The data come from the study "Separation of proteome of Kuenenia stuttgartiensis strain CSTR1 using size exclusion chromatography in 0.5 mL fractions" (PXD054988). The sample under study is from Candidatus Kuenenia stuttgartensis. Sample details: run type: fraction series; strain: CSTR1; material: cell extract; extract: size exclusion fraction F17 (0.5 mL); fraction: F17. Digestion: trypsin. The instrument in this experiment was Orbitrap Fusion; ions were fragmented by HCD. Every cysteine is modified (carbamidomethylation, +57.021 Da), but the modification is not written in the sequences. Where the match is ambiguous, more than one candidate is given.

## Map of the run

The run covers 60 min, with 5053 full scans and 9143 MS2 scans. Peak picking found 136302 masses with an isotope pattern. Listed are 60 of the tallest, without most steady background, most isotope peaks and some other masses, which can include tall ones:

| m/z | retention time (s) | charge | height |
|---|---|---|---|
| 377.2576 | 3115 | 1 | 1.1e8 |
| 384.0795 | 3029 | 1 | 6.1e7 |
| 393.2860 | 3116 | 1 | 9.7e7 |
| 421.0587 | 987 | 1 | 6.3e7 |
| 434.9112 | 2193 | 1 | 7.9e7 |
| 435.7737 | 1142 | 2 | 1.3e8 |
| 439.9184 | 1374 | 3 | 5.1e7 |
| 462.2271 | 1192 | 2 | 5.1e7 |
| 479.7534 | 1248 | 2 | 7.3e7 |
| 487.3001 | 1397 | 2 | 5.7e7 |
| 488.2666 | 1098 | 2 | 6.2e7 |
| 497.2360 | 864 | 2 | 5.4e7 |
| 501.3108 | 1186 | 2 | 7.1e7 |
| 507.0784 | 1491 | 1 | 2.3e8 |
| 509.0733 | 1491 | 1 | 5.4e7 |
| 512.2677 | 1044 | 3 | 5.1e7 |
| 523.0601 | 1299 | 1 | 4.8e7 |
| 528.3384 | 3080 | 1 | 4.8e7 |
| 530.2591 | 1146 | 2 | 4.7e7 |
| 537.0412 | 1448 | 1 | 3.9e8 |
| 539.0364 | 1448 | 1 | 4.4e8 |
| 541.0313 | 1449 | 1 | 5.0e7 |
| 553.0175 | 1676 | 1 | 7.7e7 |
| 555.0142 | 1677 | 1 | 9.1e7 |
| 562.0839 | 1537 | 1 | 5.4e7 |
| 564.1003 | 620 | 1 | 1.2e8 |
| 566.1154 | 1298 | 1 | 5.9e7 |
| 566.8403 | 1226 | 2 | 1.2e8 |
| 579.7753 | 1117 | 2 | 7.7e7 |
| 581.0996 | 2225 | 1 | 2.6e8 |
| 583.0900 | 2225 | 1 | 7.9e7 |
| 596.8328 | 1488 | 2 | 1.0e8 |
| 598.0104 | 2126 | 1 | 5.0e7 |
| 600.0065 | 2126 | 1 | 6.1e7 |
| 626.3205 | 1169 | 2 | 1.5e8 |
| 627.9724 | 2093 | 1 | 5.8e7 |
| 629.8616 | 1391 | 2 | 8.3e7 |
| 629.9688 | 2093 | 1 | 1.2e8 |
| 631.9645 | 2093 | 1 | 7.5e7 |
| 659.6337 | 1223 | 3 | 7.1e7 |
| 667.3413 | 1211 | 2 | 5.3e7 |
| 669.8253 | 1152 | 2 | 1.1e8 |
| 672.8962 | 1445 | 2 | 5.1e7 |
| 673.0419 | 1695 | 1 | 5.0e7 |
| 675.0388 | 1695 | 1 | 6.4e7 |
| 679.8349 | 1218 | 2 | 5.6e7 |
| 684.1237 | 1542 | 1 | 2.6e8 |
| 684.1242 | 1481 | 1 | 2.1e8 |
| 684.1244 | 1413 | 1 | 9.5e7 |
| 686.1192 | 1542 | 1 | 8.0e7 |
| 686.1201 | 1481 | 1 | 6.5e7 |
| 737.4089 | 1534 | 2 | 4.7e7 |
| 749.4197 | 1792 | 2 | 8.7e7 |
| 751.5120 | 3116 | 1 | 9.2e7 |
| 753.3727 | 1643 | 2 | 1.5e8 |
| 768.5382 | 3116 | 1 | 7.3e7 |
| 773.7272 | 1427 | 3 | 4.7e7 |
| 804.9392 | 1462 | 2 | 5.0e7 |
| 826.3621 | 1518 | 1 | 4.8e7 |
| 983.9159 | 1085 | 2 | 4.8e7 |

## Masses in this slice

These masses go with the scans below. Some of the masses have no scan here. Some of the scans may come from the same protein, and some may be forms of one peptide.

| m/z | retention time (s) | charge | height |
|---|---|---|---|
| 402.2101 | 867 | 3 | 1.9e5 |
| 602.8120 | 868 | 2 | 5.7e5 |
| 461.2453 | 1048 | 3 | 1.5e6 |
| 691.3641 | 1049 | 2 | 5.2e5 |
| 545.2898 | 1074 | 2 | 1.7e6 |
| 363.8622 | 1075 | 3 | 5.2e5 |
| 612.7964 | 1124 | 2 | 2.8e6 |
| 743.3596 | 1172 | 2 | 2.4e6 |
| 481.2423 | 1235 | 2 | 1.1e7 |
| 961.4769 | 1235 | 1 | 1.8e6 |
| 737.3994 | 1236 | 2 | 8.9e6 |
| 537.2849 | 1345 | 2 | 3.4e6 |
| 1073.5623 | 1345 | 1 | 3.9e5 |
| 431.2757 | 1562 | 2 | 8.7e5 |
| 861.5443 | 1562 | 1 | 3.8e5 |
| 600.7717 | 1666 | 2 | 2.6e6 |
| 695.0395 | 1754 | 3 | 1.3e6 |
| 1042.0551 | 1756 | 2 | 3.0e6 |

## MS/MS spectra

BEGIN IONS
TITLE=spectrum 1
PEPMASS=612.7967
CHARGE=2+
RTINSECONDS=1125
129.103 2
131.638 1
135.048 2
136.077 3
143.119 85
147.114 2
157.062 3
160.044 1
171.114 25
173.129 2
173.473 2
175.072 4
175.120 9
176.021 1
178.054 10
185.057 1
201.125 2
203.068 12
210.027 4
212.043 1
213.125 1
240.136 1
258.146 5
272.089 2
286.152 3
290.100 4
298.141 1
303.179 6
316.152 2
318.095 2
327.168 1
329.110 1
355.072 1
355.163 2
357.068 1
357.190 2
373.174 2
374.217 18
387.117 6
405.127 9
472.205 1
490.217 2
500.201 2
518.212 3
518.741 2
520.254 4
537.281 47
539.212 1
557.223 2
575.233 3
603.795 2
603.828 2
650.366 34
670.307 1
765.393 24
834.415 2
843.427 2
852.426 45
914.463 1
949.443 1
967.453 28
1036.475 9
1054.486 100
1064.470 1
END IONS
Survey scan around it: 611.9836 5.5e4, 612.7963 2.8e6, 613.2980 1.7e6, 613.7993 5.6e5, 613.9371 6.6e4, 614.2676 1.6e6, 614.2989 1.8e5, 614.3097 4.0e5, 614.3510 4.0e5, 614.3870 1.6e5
What it could be:
1. GISDSDIYAQR (0.99)
From: Exported protein (KsCSTR_01660, Q1PUX8, Kuenenia stuttgartiensis)
Peak annotations: 1054.486: y9+ | 143.119: a2+ | 537.281: y4+ | 852.426: y7+ | 650.366: y5+ | 967.453: y8+ | 171.114: b2+ | 765.393: y6+ | 374.217: y3+ | 203.068: internal SD | 175.120: y1+ | 405.127: internal SDSD | 1036.475: y9-H2O+ | 303.179: y2+ | 258.146: b3+ | 175.072: internal SD-CO | 290.100: internal SDS | 520.254: y4-NH3+ | 136.077: immonium Y | 286.152: y2-NH3+ | 575.233: b6+ | 603.795: precursor-H2O++ | 357.190: y3-NH3+ | 557.223: b6-H2O+ | 201.125: internal IS | 355.163: b4-H2O+ | 373.174: b4+ | 834.415: y7-H2O+ | 316.152: internal ISD | 173.129: internal IS-CO | 518.741: y9-H2O++ | 318.095: internal DSD | 272.089: internal SDS-H2O | 240.136: b3-H2O+ | 949.443: y8-H2O+ | 185.057: internal SD-H2O | 298.141: internal ISD-H2O | 670.307: b7-H2O+

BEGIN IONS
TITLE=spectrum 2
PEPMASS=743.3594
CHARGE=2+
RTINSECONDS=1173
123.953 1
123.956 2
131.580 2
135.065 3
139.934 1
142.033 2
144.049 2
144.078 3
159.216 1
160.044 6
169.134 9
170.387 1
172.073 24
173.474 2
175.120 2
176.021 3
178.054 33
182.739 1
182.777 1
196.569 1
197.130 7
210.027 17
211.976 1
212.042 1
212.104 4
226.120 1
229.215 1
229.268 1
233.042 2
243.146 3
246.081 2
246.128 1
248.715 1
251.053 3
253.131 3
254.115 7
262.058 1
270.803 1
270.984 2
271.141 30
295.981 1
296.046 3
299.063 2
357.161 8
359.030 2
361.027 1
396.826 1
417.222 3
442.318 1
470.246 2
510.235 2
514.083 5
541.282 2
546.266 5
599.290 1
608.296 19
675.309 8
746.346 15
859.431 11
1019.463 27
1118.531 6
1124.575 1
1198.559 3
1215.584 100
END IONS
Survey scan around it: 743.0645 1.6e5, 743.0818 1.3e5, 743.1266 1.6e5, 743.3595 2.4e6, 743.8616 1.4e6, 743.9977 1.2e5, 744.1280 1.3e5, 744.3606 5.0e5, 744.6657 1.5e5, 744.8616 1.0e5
What it could be:
1. NGVPVCLAEENQR (0.99)
From: Exported protein (KsCSTR_01660, Q1PUX8, Kuenenia stuttgartiensis)
Peak annotations: 1215.584: y10+ | 271.141: b3+ | 1019.463: y8+ | 172.073: b2+ | 608.296: y10++ | 746.346: y6+ | 859.431: y7+ | 169.134: internal VP-CO | 357.161: internal PVC | 675.309: y5+ | 254.115: b3-NH3+ | 197.130: internal VP | 1118.531: y9+ | 546.266: y4+ | 417.222: y3+ | 1198.559: y10-NH3+ | 144.078: a2+ | 253.131: b3-H2O+ | 243.146: a3+ | 470.246: internal PVCL | 510.235: y8++ | 175.120: y1+ | 541.282: internal PVCLA | 599.290: y10-H2O++

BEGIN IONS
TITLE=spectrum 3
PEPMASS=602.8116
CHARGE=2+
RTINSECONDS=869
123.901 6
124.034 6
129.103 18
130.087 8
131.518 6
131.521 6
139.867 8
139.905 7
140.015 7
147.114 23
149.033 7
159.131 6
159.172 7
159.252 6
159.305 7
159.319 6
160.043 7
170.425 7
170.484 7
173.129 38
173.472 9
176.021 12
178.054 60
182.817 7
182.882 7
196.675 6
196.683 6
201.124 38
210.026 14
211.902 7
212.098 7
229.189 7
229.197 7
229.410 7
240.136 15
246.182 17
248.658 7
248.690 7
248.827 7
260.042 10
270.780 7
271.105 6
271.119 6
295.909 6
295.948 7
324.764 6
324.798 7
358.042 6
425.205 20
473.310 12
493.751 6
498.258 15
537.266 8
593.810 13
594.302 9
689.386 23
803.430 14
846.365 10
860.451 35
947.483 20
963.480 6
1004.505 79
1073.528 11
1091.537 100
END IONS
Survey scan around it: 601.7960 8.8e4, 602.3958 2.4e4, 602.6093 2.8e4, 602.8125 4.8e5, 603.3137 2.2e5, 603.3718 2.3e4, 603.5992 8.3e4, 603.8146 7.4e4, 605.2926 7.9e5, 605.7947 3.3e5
What it could be:
1. ISGSGNSENIVK (0.99)
From: Similar to phosphoheptose isomerase (gmhA, Q1Q6W1, Kuenenia stuttgartiensis)
Peak annotations: 1091.537: y11+ | 1004.505: y10+ | 201.124: b2+ | 173.129: a2+ | 860.451: y8+ | 689.386: y6+ | 147.114: y1+ | 947.483: y9+ | 129.103: y1-H2O+ | 246.182: y2+ | 240.136: b3-H2O+ | 803.430: y7+ | 593.810: precursor-H2O++ | 473.310: y4+ | 1073.528: y11-H2O+ | 846.365: b9+ | 594.302: precursor-NH3++ | 537.266: y11-H2O++ | 130.087: y1-NH3+ | 493.751: y10-H2O++

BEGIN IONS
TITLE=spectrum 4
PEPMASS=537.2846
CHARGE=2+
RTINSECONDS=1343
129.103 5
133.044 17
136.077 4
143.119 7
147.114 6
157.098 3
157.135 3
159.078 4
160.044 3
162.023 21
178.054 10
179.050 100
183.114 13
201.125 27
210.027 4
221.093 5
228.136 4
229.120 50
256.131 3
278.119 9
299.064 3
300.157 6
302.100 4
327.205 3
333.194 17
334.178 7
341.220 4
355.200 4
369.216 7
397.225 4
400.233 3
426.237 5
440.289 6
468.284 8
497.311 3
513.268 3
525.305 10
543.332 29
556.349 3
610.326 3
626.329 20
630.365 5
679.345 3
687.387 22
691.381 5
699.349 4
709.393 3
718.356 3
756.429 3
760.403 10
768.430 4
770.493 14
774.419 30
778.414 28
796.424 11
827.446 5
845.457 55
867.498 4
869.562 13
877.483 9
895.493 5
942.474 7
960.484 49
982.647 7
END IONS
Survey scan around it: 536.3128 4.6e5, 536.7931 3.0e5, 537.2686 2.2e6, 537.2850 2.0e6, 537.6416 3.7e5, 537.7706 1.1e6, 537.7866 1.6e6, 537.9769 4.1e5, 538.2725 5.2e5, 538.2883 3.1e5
What it could be:
1. IDASGSPLWK (0.99)
From: Exported protein (KsCSTR_01660, Q1PUX8, Kuenenia stuttgartiensis)
Peak annotations: 845.457: y8+ | 229.120: b2+ | 960.484: y9+ | 774.419: y7+ | 543.332: y4+ | 201.125: a2+ | 687.387: y6+ | 333.194: y2+ | 942.474: y9-H2O+ | 300.157: b3+ | 147.114: y1+ | 129.103: y1-H2O+ | 630.365: y5+ | 827.446: y8-H2O+ | 355.200: internal GSPL | 159.078: internal AS | 397.225: internal PLW

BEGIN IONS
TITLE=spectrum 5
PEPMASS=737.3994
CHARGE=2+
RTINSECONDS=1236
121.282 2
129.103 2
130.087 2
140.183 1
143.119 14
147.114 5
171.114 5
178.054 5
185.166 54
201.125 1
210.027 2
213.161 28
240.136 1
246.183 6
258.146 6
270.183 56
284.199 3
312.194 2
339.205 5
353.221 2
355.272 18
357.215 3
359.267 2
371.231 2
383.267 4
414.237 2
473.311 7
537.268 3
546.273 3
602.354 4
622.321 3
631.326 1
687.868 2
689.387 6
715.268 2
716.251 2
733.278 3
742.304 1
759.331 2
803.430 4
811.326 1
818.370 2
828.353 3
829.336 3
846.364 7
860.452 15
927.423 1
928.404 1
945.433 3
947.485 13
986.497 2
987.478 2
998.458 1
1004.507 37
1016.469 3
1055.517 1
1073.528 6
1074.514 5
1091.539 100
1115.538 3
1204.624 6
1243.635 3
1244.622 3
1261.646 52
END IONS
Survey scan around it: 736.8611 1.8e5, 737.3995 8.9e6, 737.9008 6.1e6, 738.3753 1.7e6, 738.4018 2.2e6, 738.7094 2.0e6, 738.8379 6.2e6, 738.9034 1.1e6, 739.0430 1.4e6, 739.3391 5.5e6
Relative to scan 3, the neutral mass is about 269.18 Da heavier. Shared peaks include scan 3's y2+, y4+, y6+, y7+, y8+, y9+, y10+ and y11+. Moved by the same mass: scan 3's b9+ to 1115.538 (b12+ here).
What it could be:
1. VIGISGSGNSENIVK (0.99)
From: Similar to phosphoheptose isomerase (gmhA, Q1Q6W1, Kuenenia stuttgartiensis)
Peak annotations: 1091.539: y11+ | 270.183: b3+ | 185.166: a2+ | 1261.646: y13+ | 1004.507: y10+ | 213.161: b2+ | 355.272: a4+ | 860.452: y8+ | 143.119: internal IG-CO | 947.485: y9+ | 473.311: y4+ | 1204.624: y12+ | 246.183: y2+ | 689.387: y6+ | 1073.528: y11-H2O+ | 258.146: internal GIS | 147.114: y1+ | 1074.514: y11-NH3+ | 171.114: internal IG | 803.430: y7+ | 602.354: y5+ | 383.267: b4+ | 1243.635: y13-H2O+ | 537.268: y11-H2O++ | 546.273: y11++ | 1244.622: y13-NH3+ | 622.321: y13-H2O++ | 1115.538: b12+ | 284.199: internal IGI | 687.868: y14++ | 129.103: y1-H2O+ | 987.478: y10-NH3+ | 130.087: y1-NH3+ | 359.267: y3+ | 371.231: internal IGIS | 986.497: y10-H2O+ | 201.125: internal IS | 631.326: y13++ | 240.136: internal GIS-H2O

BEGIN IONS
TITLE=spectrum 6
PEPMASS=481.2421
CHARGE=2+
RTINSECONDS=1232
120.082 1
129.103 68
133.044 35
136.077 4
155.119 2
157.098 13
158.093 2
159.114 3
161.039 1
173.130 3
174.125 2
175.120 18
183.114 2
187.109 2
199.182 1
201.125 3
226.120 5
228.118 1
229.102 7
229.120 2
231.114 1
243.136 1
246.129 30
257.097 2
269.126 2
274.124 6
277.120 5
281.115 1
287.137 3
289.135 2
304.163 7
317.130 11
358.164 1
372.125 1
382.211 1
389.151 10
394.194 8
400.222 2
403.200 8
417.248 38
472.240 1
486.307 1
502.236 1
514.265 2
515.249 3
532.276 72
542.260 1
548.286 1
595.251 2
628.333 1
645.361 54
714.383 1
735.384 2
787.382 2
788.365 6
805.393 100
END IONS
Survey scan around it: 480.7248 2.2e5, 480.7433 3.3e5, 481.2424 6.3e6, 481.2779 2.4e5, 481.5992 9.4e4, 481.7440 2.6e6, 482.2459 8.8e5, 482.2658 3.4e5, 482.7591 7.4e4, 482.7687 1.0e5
What it could be:
1. GVCLDLER (0.99)
From: Similar to phosphoheptose isomerase (gmhA, Q1Q6W1, Kuenenia stuttgartiensis)
Peak annotations: 805.393: y6+ | 532.276: y4+ | 129.103: a2+ | 645.361: y5+ | 417.248: y3+ | 133.044: immonium C(cam) | 246.129: internal CL-CO | 175.120: y1+ | 157.098: b2+ | 317.130: b3+ | 389.151: internal CLD | 394.194: y6-H2O++ | 403.200: y6++ | 304.163: y2+ | 788.365: y6-NH3+ | 274.124: internal CL | 515.249: y4-NH3+ | 287.137: y2-NH3+ | 201.125: internal LD-CO | 400.222: y3-NH3+ | 787.382: y6-H2O+ | 229.120: internal LD | 514.265: y4-H2O+ | 289.135: a3+ | 158.093: y1-NH3+ | 502.236: internal CLDL | 472.240: precursor-H2O++ | 628.333: y5-NH3+ | 243.136: internal LE | 358.164: internal DLE

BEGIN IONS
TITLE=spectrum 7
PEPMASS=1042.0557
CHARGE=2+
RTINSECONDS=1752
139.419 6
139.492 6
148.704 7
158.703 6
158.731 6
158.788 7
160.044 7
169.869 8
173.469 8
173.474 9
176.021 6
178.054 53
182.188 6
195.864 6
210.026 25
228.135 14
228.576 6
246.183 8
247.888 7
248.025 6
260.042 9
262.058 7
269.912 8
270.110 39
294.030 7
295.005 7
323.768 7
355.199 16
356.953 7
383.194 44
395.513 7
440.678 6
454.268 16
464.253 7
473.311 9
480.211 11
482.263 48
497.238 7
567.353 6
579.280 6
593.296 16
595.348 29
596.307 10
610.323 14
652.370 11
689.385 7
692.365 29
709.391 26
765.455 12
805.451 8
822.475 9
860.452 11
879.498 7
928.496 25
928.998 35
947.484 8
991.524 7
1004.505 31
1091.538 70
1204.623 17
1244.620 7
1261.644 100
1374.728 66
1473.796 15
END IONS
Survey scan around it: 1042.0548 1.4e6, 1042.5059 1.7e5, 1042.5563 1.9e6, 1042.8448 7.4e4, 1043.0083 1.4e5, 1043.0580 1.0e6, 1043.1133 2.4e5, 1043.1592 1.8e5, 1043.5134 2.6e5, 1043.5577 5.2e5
Compared with scan 5, this peptide measures about 609.31 Da heavier. Recurring here: scan 5's y4+, y6+, y8+, y9+, y10+, y11+, y12+ and y13+. Moved by the same mass: scan 5's b2+ to 822.475 (b8+ here), b3+ to 879.498 (b9+ here).
What it could be:
1. LNPGDLVIGISGSGNSENIVK (0.99)
From: Similar to phosphoheptose isomerase (gmhA, Q1Q6W1, Kuenenia stuttgartiensis)
Peak annotations: 1261.644: y13+ | 1091.538: y11+ | 1374.728: y14+ | 482.263: internal PGDLV | 383.194: internal PGDL | 270.110: internal PGD | 928.998: y19++ 13C | 1004.505: y10+ | 692.365: b7-NH3+ | 595.348: internal PGDLVI | 709.391: b7+ | 928.496: y19++ | 1204.623: y12+ | 593.296: b6-NH3+ | 1473.796: y15+ | 610.323: b6+ | 228.135: b2+ | 480.211: b5-NH3+ | 860.452: y8+ | 822.475: b8+ | 473.311: y4+ | 246.183: y2+ | 947.484: y9+ | 805.451: b8-NH3+ | 497.238: b5+ | 879.498: b9+ | 689.385: y6+ | 1244.620: y13-NH3+

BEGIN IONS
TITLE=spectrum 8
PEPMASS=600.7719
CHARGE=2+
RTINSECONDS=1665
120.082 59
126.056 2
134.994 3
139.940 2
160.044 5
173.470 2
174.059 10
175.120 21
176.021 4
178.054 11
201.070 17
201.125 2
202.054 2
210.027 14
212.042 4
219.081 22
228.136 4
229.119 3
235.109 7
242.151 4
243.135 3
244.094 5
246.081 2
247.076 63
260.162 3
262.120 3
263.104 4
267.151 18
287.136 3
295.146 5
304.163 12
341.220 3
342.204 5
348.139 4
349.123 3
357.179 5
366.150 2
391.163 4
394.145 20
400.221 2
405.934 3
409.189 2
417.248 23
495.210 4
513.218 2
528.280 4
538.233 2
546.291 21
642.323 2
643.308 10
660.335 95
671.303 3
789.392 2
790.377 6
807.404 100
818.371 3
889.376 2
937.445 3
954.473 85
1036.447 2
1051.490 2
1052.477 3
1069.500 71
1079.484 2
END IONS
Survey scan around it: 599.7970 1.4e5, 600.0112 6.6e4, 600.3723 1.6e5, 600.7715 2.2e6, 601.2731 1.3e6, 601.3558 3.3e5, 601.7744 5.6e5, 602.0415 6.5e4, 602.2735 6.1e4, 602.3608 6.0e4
What it could be:
1. MDFFNEIER (0.99)
From: Similar to phosphoheptose isomerase (gmhA, Q1Q6W1, Kuenenia stuttgartiensis)
Peak annotations: 807.404: y6+ | 660.335: y5+ | 954.473: y7+ | 1069.500: y8+ | 247.076: b2+ | 120.082: immonium F | 417.248: y3+ | 219.081: a2+ | 546.291: y4+ | 175.120: y1+ | 394.145: b3+ | 267.151: internal FF-CO | 304.163: y2+ | 643.308: y5-NH3+ | 235.109: internal DF-CO | 790.377: y6-NH3+ | 244.094: internal NE | 295.146: internal FF | 357.179: internal NEI | 528.280: y4-H2O+ | 263.104: internal DF | 391.163: internal FNE | 1052.477: y8-NH3+ | 243.135: internal EI | 937.445: y7-NH3+ | 287.136: y2-NH3+ | 262.120: internal FN | 1051.490: y8-H2O+ | 409.189: internal FFN | 400.221: y3-NH3+ | 538.233: internal FFNE | 366.150: a3+ | 789.392: y6-H2O+ | 642.323: y5-H2O+

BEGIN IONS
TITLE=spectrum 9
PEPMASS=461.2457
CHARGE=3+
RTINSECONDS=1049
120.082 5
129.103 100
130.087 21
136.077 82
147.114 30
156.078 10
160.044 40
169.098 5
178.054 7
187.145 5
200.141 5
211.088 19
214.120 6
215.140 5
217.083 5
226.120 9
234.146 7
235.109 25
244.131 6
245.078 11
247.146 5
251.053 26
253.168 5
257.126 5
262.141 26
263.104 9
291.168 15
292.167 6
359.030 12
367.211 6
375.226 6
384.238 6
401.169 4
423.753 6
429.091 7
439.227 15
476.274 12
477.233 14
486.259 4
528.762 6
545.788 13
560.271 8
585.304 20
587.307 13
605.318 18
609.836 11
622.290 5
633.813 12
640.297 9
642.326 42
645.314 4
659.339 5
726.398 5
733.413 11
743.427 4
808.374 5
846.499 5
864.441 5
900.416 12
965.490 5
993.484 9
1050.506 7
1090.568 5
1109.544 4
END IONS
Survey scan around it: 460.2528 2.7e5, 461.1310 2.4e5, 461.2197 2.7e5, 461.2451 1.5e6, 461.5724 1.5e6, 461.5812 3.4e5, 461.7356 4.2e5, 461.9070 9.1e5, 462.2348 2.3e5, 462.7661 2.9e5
What it could be:
1. YKDELKETIDK (0.99)
From: Similar to phosphoheptose isomerase (gmhA, Q1Q6W1, Kuenenia stuttgartiensis)
Peak annotations: 129.103: y1-H2O+ | 136.077: immonium Y | 147.114: y1+ | 262.141: y2+ | 130.087: y1-NH3+ | 605.318: y5+ | 545.788: y9++ | 587.307: y5-H2O+ | 476.274: y4+ | 609.836: y10++ | 733.413: y6+ | 244.131: y2-H2O+ | 367.211: y6++ | 375.226: y3+ | 292.167: b2+ | 423.753: y7++ | 1090.568: y9+ | 846.499: y7+ | 486.259: internal KDEL

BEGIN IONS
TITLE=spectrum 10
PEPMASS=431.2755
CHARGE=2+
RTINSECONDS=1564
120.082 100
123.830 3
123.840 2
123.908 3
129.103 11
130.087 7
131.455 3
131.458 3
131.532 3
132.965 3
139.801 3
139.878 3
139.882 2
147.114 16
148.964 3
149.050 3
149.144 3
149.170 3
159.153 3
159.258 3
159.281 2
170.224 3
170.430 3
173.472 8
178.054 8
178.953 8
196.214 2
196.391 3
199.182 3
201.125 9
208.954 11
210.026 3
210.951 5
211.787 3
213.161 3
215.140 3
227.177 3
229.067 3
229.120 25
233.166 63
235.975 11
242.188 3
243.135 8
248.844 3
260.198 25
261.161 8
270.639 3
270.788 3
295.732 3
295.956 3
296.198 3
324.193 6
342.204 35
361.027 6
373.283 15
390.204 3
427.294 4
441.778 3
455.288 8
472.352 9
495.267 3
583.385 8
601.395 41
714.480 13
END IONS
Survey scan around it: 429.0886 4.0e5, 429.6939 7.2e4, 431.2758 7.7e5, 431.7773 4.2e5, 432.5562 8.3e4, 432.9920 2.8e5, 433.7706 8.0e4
What it could be:
1. FIEVLLK (0.99)
From: Similar to phosphoheptose isomerase (gmhA, Q1Q6W1, Kuenenia stuttgartiensis)
Peak annotations: 120.082: immonium F | 233.166: a2+ | 601.395: y5+ | 342.204: internal IEV | 260.198: y2+ | 229.120: internal EV | 147.114: y1+ | 373.283: y3+ | 714.480: y6+ | 129.103: y1-H2O+ | 472.352: y4+ | 201.125: internal EV-CO | 583.385: y5-H2O+ | 261.161: b2+ | 243.135: internal IE | 455.288: internal IEVL | 130.087: y1-NH3+ | 324.193: internal IEV-H2O | 242.188: y2-H2O+ | 213.161: internal VL | 390.204: b3+ | 199.182: internal LL-CO | 227.177: internal LL | 215.140: internal IE-CO

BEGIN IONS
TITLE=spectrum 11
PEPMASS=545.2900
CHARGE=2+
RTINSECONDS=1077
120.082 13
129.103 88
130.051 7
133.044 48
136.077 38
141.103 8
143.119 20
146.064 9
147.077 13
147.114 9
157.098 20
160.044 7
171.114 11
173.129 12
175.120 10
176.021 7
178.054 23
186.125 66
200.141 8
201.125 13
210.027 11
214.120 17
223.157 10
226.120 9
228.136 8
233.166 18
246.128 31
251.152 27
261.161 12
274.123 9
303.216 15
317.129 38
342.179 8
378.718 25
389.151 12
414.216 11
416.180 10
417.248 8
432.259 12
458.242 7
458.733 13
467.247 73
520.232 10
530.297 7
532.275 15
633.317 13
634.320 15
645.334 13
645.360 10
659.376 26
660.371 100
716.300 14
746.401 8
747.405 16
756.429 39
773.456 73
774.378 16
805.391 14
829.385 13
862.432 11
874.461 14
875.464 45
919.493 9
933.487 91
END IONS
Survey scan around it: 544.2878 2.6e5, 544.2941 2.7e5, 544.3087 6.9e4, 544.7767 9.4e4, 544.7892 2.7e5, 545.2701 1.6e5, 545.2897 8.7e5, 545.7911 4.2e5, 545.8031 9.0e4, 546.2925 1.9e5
Compared with scan 6, the neutral mass is about 128.10 Da heavier. The peaks in common include scan 6's b2+ and b3+. Moved by the same mass: that scan's y1+ to 303.216 (y2+ here), y2+ to 432.259 (y3+ here), y4+ to 660.371 (y5+ here), y5+ to 773.456 (y6+ here), y6+ to 933.487 (y7+ here).
What it could be:
1. GVCLDLERK (0.90)
From: Similar to phosphoheptose isomerase (gmhA, Q1Q6W1, Kuenenia stuttgartiensis)
Peak annotations: 660.371: y5+ | 933.487: y7+ | 129.103: a2+ | 467.247: y7++ | 773.456: y6+ | 133.044: immonium C(cam) | 756.429: y6-NH3+ | 317.129: b3+ | 246.128: internal CL-CO | 378.718: y6-NH3++ | 157.098: b2+ | 303.216: y2+ | 458.733: y7-NH3++ | 389.151: internal CLD | 432.259: y3+ | 147.114: y1+ | 274.123: internal CL | 458.242: y7-H2O++

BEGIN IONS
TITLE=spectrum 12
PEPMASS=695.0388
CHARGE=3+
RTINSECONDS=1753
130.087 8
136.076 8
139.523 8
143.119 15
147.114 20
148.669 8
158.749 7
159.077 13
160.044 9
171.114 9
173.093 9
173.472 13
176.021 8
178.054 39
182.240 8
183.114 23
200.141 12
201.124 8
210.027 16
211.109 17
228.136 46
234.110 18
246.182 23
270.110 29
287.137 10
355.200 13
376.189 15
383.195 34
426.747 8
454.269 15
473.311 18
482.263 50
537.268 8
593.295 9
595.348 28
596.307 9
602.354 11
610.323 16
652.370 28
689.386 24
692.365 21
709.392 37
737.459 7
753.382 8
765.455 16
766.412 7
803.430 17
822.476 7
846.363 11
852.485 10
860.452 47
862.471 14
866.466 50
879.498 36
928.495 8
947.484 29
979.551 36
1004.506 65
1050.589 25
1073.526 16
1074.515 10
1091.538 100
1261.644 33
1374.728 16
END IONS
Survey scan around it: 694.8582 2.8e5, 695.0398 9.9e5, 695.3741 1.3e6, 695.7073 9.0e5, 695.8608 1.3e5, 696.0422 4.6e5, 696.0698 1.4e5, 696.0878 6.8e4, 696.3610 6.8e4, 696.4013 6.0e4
The same neutral mass as scan 7, at another charge and at about the same time. Recurring here: scan 7's y6+, y8+, y9+, y10+, y11+, y13+, y14+ and y19++.
What it could be:
1. LNPGDLVIGISGSGNSENIVK (0.99)
From: Similar to phosphoheptose isomerase (gmhA, Q1Q6W1, Kuenenia stuttgartiensis)
Peak annotations: 1091.538: y11+ | 1004.506: y10+ | 482.263: internal PGDLV | 860.452: y8+ | 228.136: b2+ | 709.392: b7+ | 879.498: b9+ | 383.195: internal PGDL | 1261.644: y13+ | 270.110: internal PGD | 947.484: y9+ | 595.348: internal PGDLVI | 689.386: y6+ | 246.182: y2+ | 183.114: internal IS-H2O | 692.365: b7-NH3+ | 147.114: y1+ | 473.311: y4+ | 211.109: b2-NH3+ | 803.430: y7+ | 1073.526: y11-H2O+ | 610.323: b6+ | 1374.728: y14+ | 143.119: internal IG-CO | 862.471: b9-NH3+ | 200.141: a2+ | 602.354: y5+ | 1074.515: y11-NH3+ | 593.295: b6-NH3+ | 171.114: internal IG | 537.268: y11-H2O++ | 130.087: y1-NH3+ | 928.495: y19++ | 201.124: internal IS | 822.476: b8+

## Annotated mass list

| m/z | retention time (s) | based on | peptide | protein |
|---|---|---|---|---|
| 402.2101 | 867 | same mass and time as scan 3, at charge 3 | ISGSGNSENIVK | gmhA |
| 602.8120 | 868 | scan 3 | ISGSGNSENIVK | gmhA |
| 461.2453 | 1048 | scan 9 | YKDELKETIDK | gmhA |
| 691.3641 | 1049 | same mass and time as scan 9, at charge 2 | YKDELKETIDK | gmhA |
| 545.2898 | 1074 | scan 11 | GVCLDLERK | gmhA |
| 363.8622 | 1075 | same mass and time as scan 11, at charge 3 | GVCLDLERK | gmhA |
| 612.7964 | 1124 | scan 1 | GISDSDIYAQR | Exported protein (Q1PUX8) |
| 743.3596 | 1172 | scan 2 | NGVPVCLAEENQR | Exported protein (Q1PUX8) |
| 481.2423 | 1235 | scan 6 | GVCLDLER | gmhA |
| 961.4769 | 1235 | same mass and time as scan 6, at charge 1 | GVCLDLER | gmhA |
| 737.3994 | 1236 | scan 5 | VIGISGSGNSENIVK | gmhA |
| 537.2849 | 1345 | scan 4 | IDASGSPLWK | Exported protein (Q1PUX8) |
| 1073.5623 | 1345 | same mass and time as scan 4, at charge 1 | IDASGSPLWK | Exported protein (Q1PUX8) |
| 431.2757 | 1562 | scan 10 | FIEVLLK | gmhA |
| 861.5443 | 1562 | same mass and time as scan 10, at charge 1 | FIEVLLK | gmhA |
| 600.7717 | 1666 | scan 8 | MDFFNEIER | gmhA |
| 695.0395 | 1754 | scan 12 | LNPGDLVIGISGSGNSENIVK | gmhA |
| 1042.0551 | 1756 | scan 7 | LNPGDLVIGISGSGNSENIVK | gmhA |

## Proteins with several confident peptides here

- Scans 1, 2 and 4: 3 peptides of Exported protein (KsCSTR_01660, Q1PUX8, Kuenenia stuttgartiensis). These scans cover residues 93-105 and 127-147 of its 474 residues.
- Scans 3, 5, 6, 7, 8, 9, 10, 11 and 12: 8 peptides of Similar to phosphoheptose isomerase (gmhA, Q1Q6W1, Kuenenia stuttgartiensis). These scans cover residues 3-22, 31-37, 67-75 and 109-129 of its 192 residues.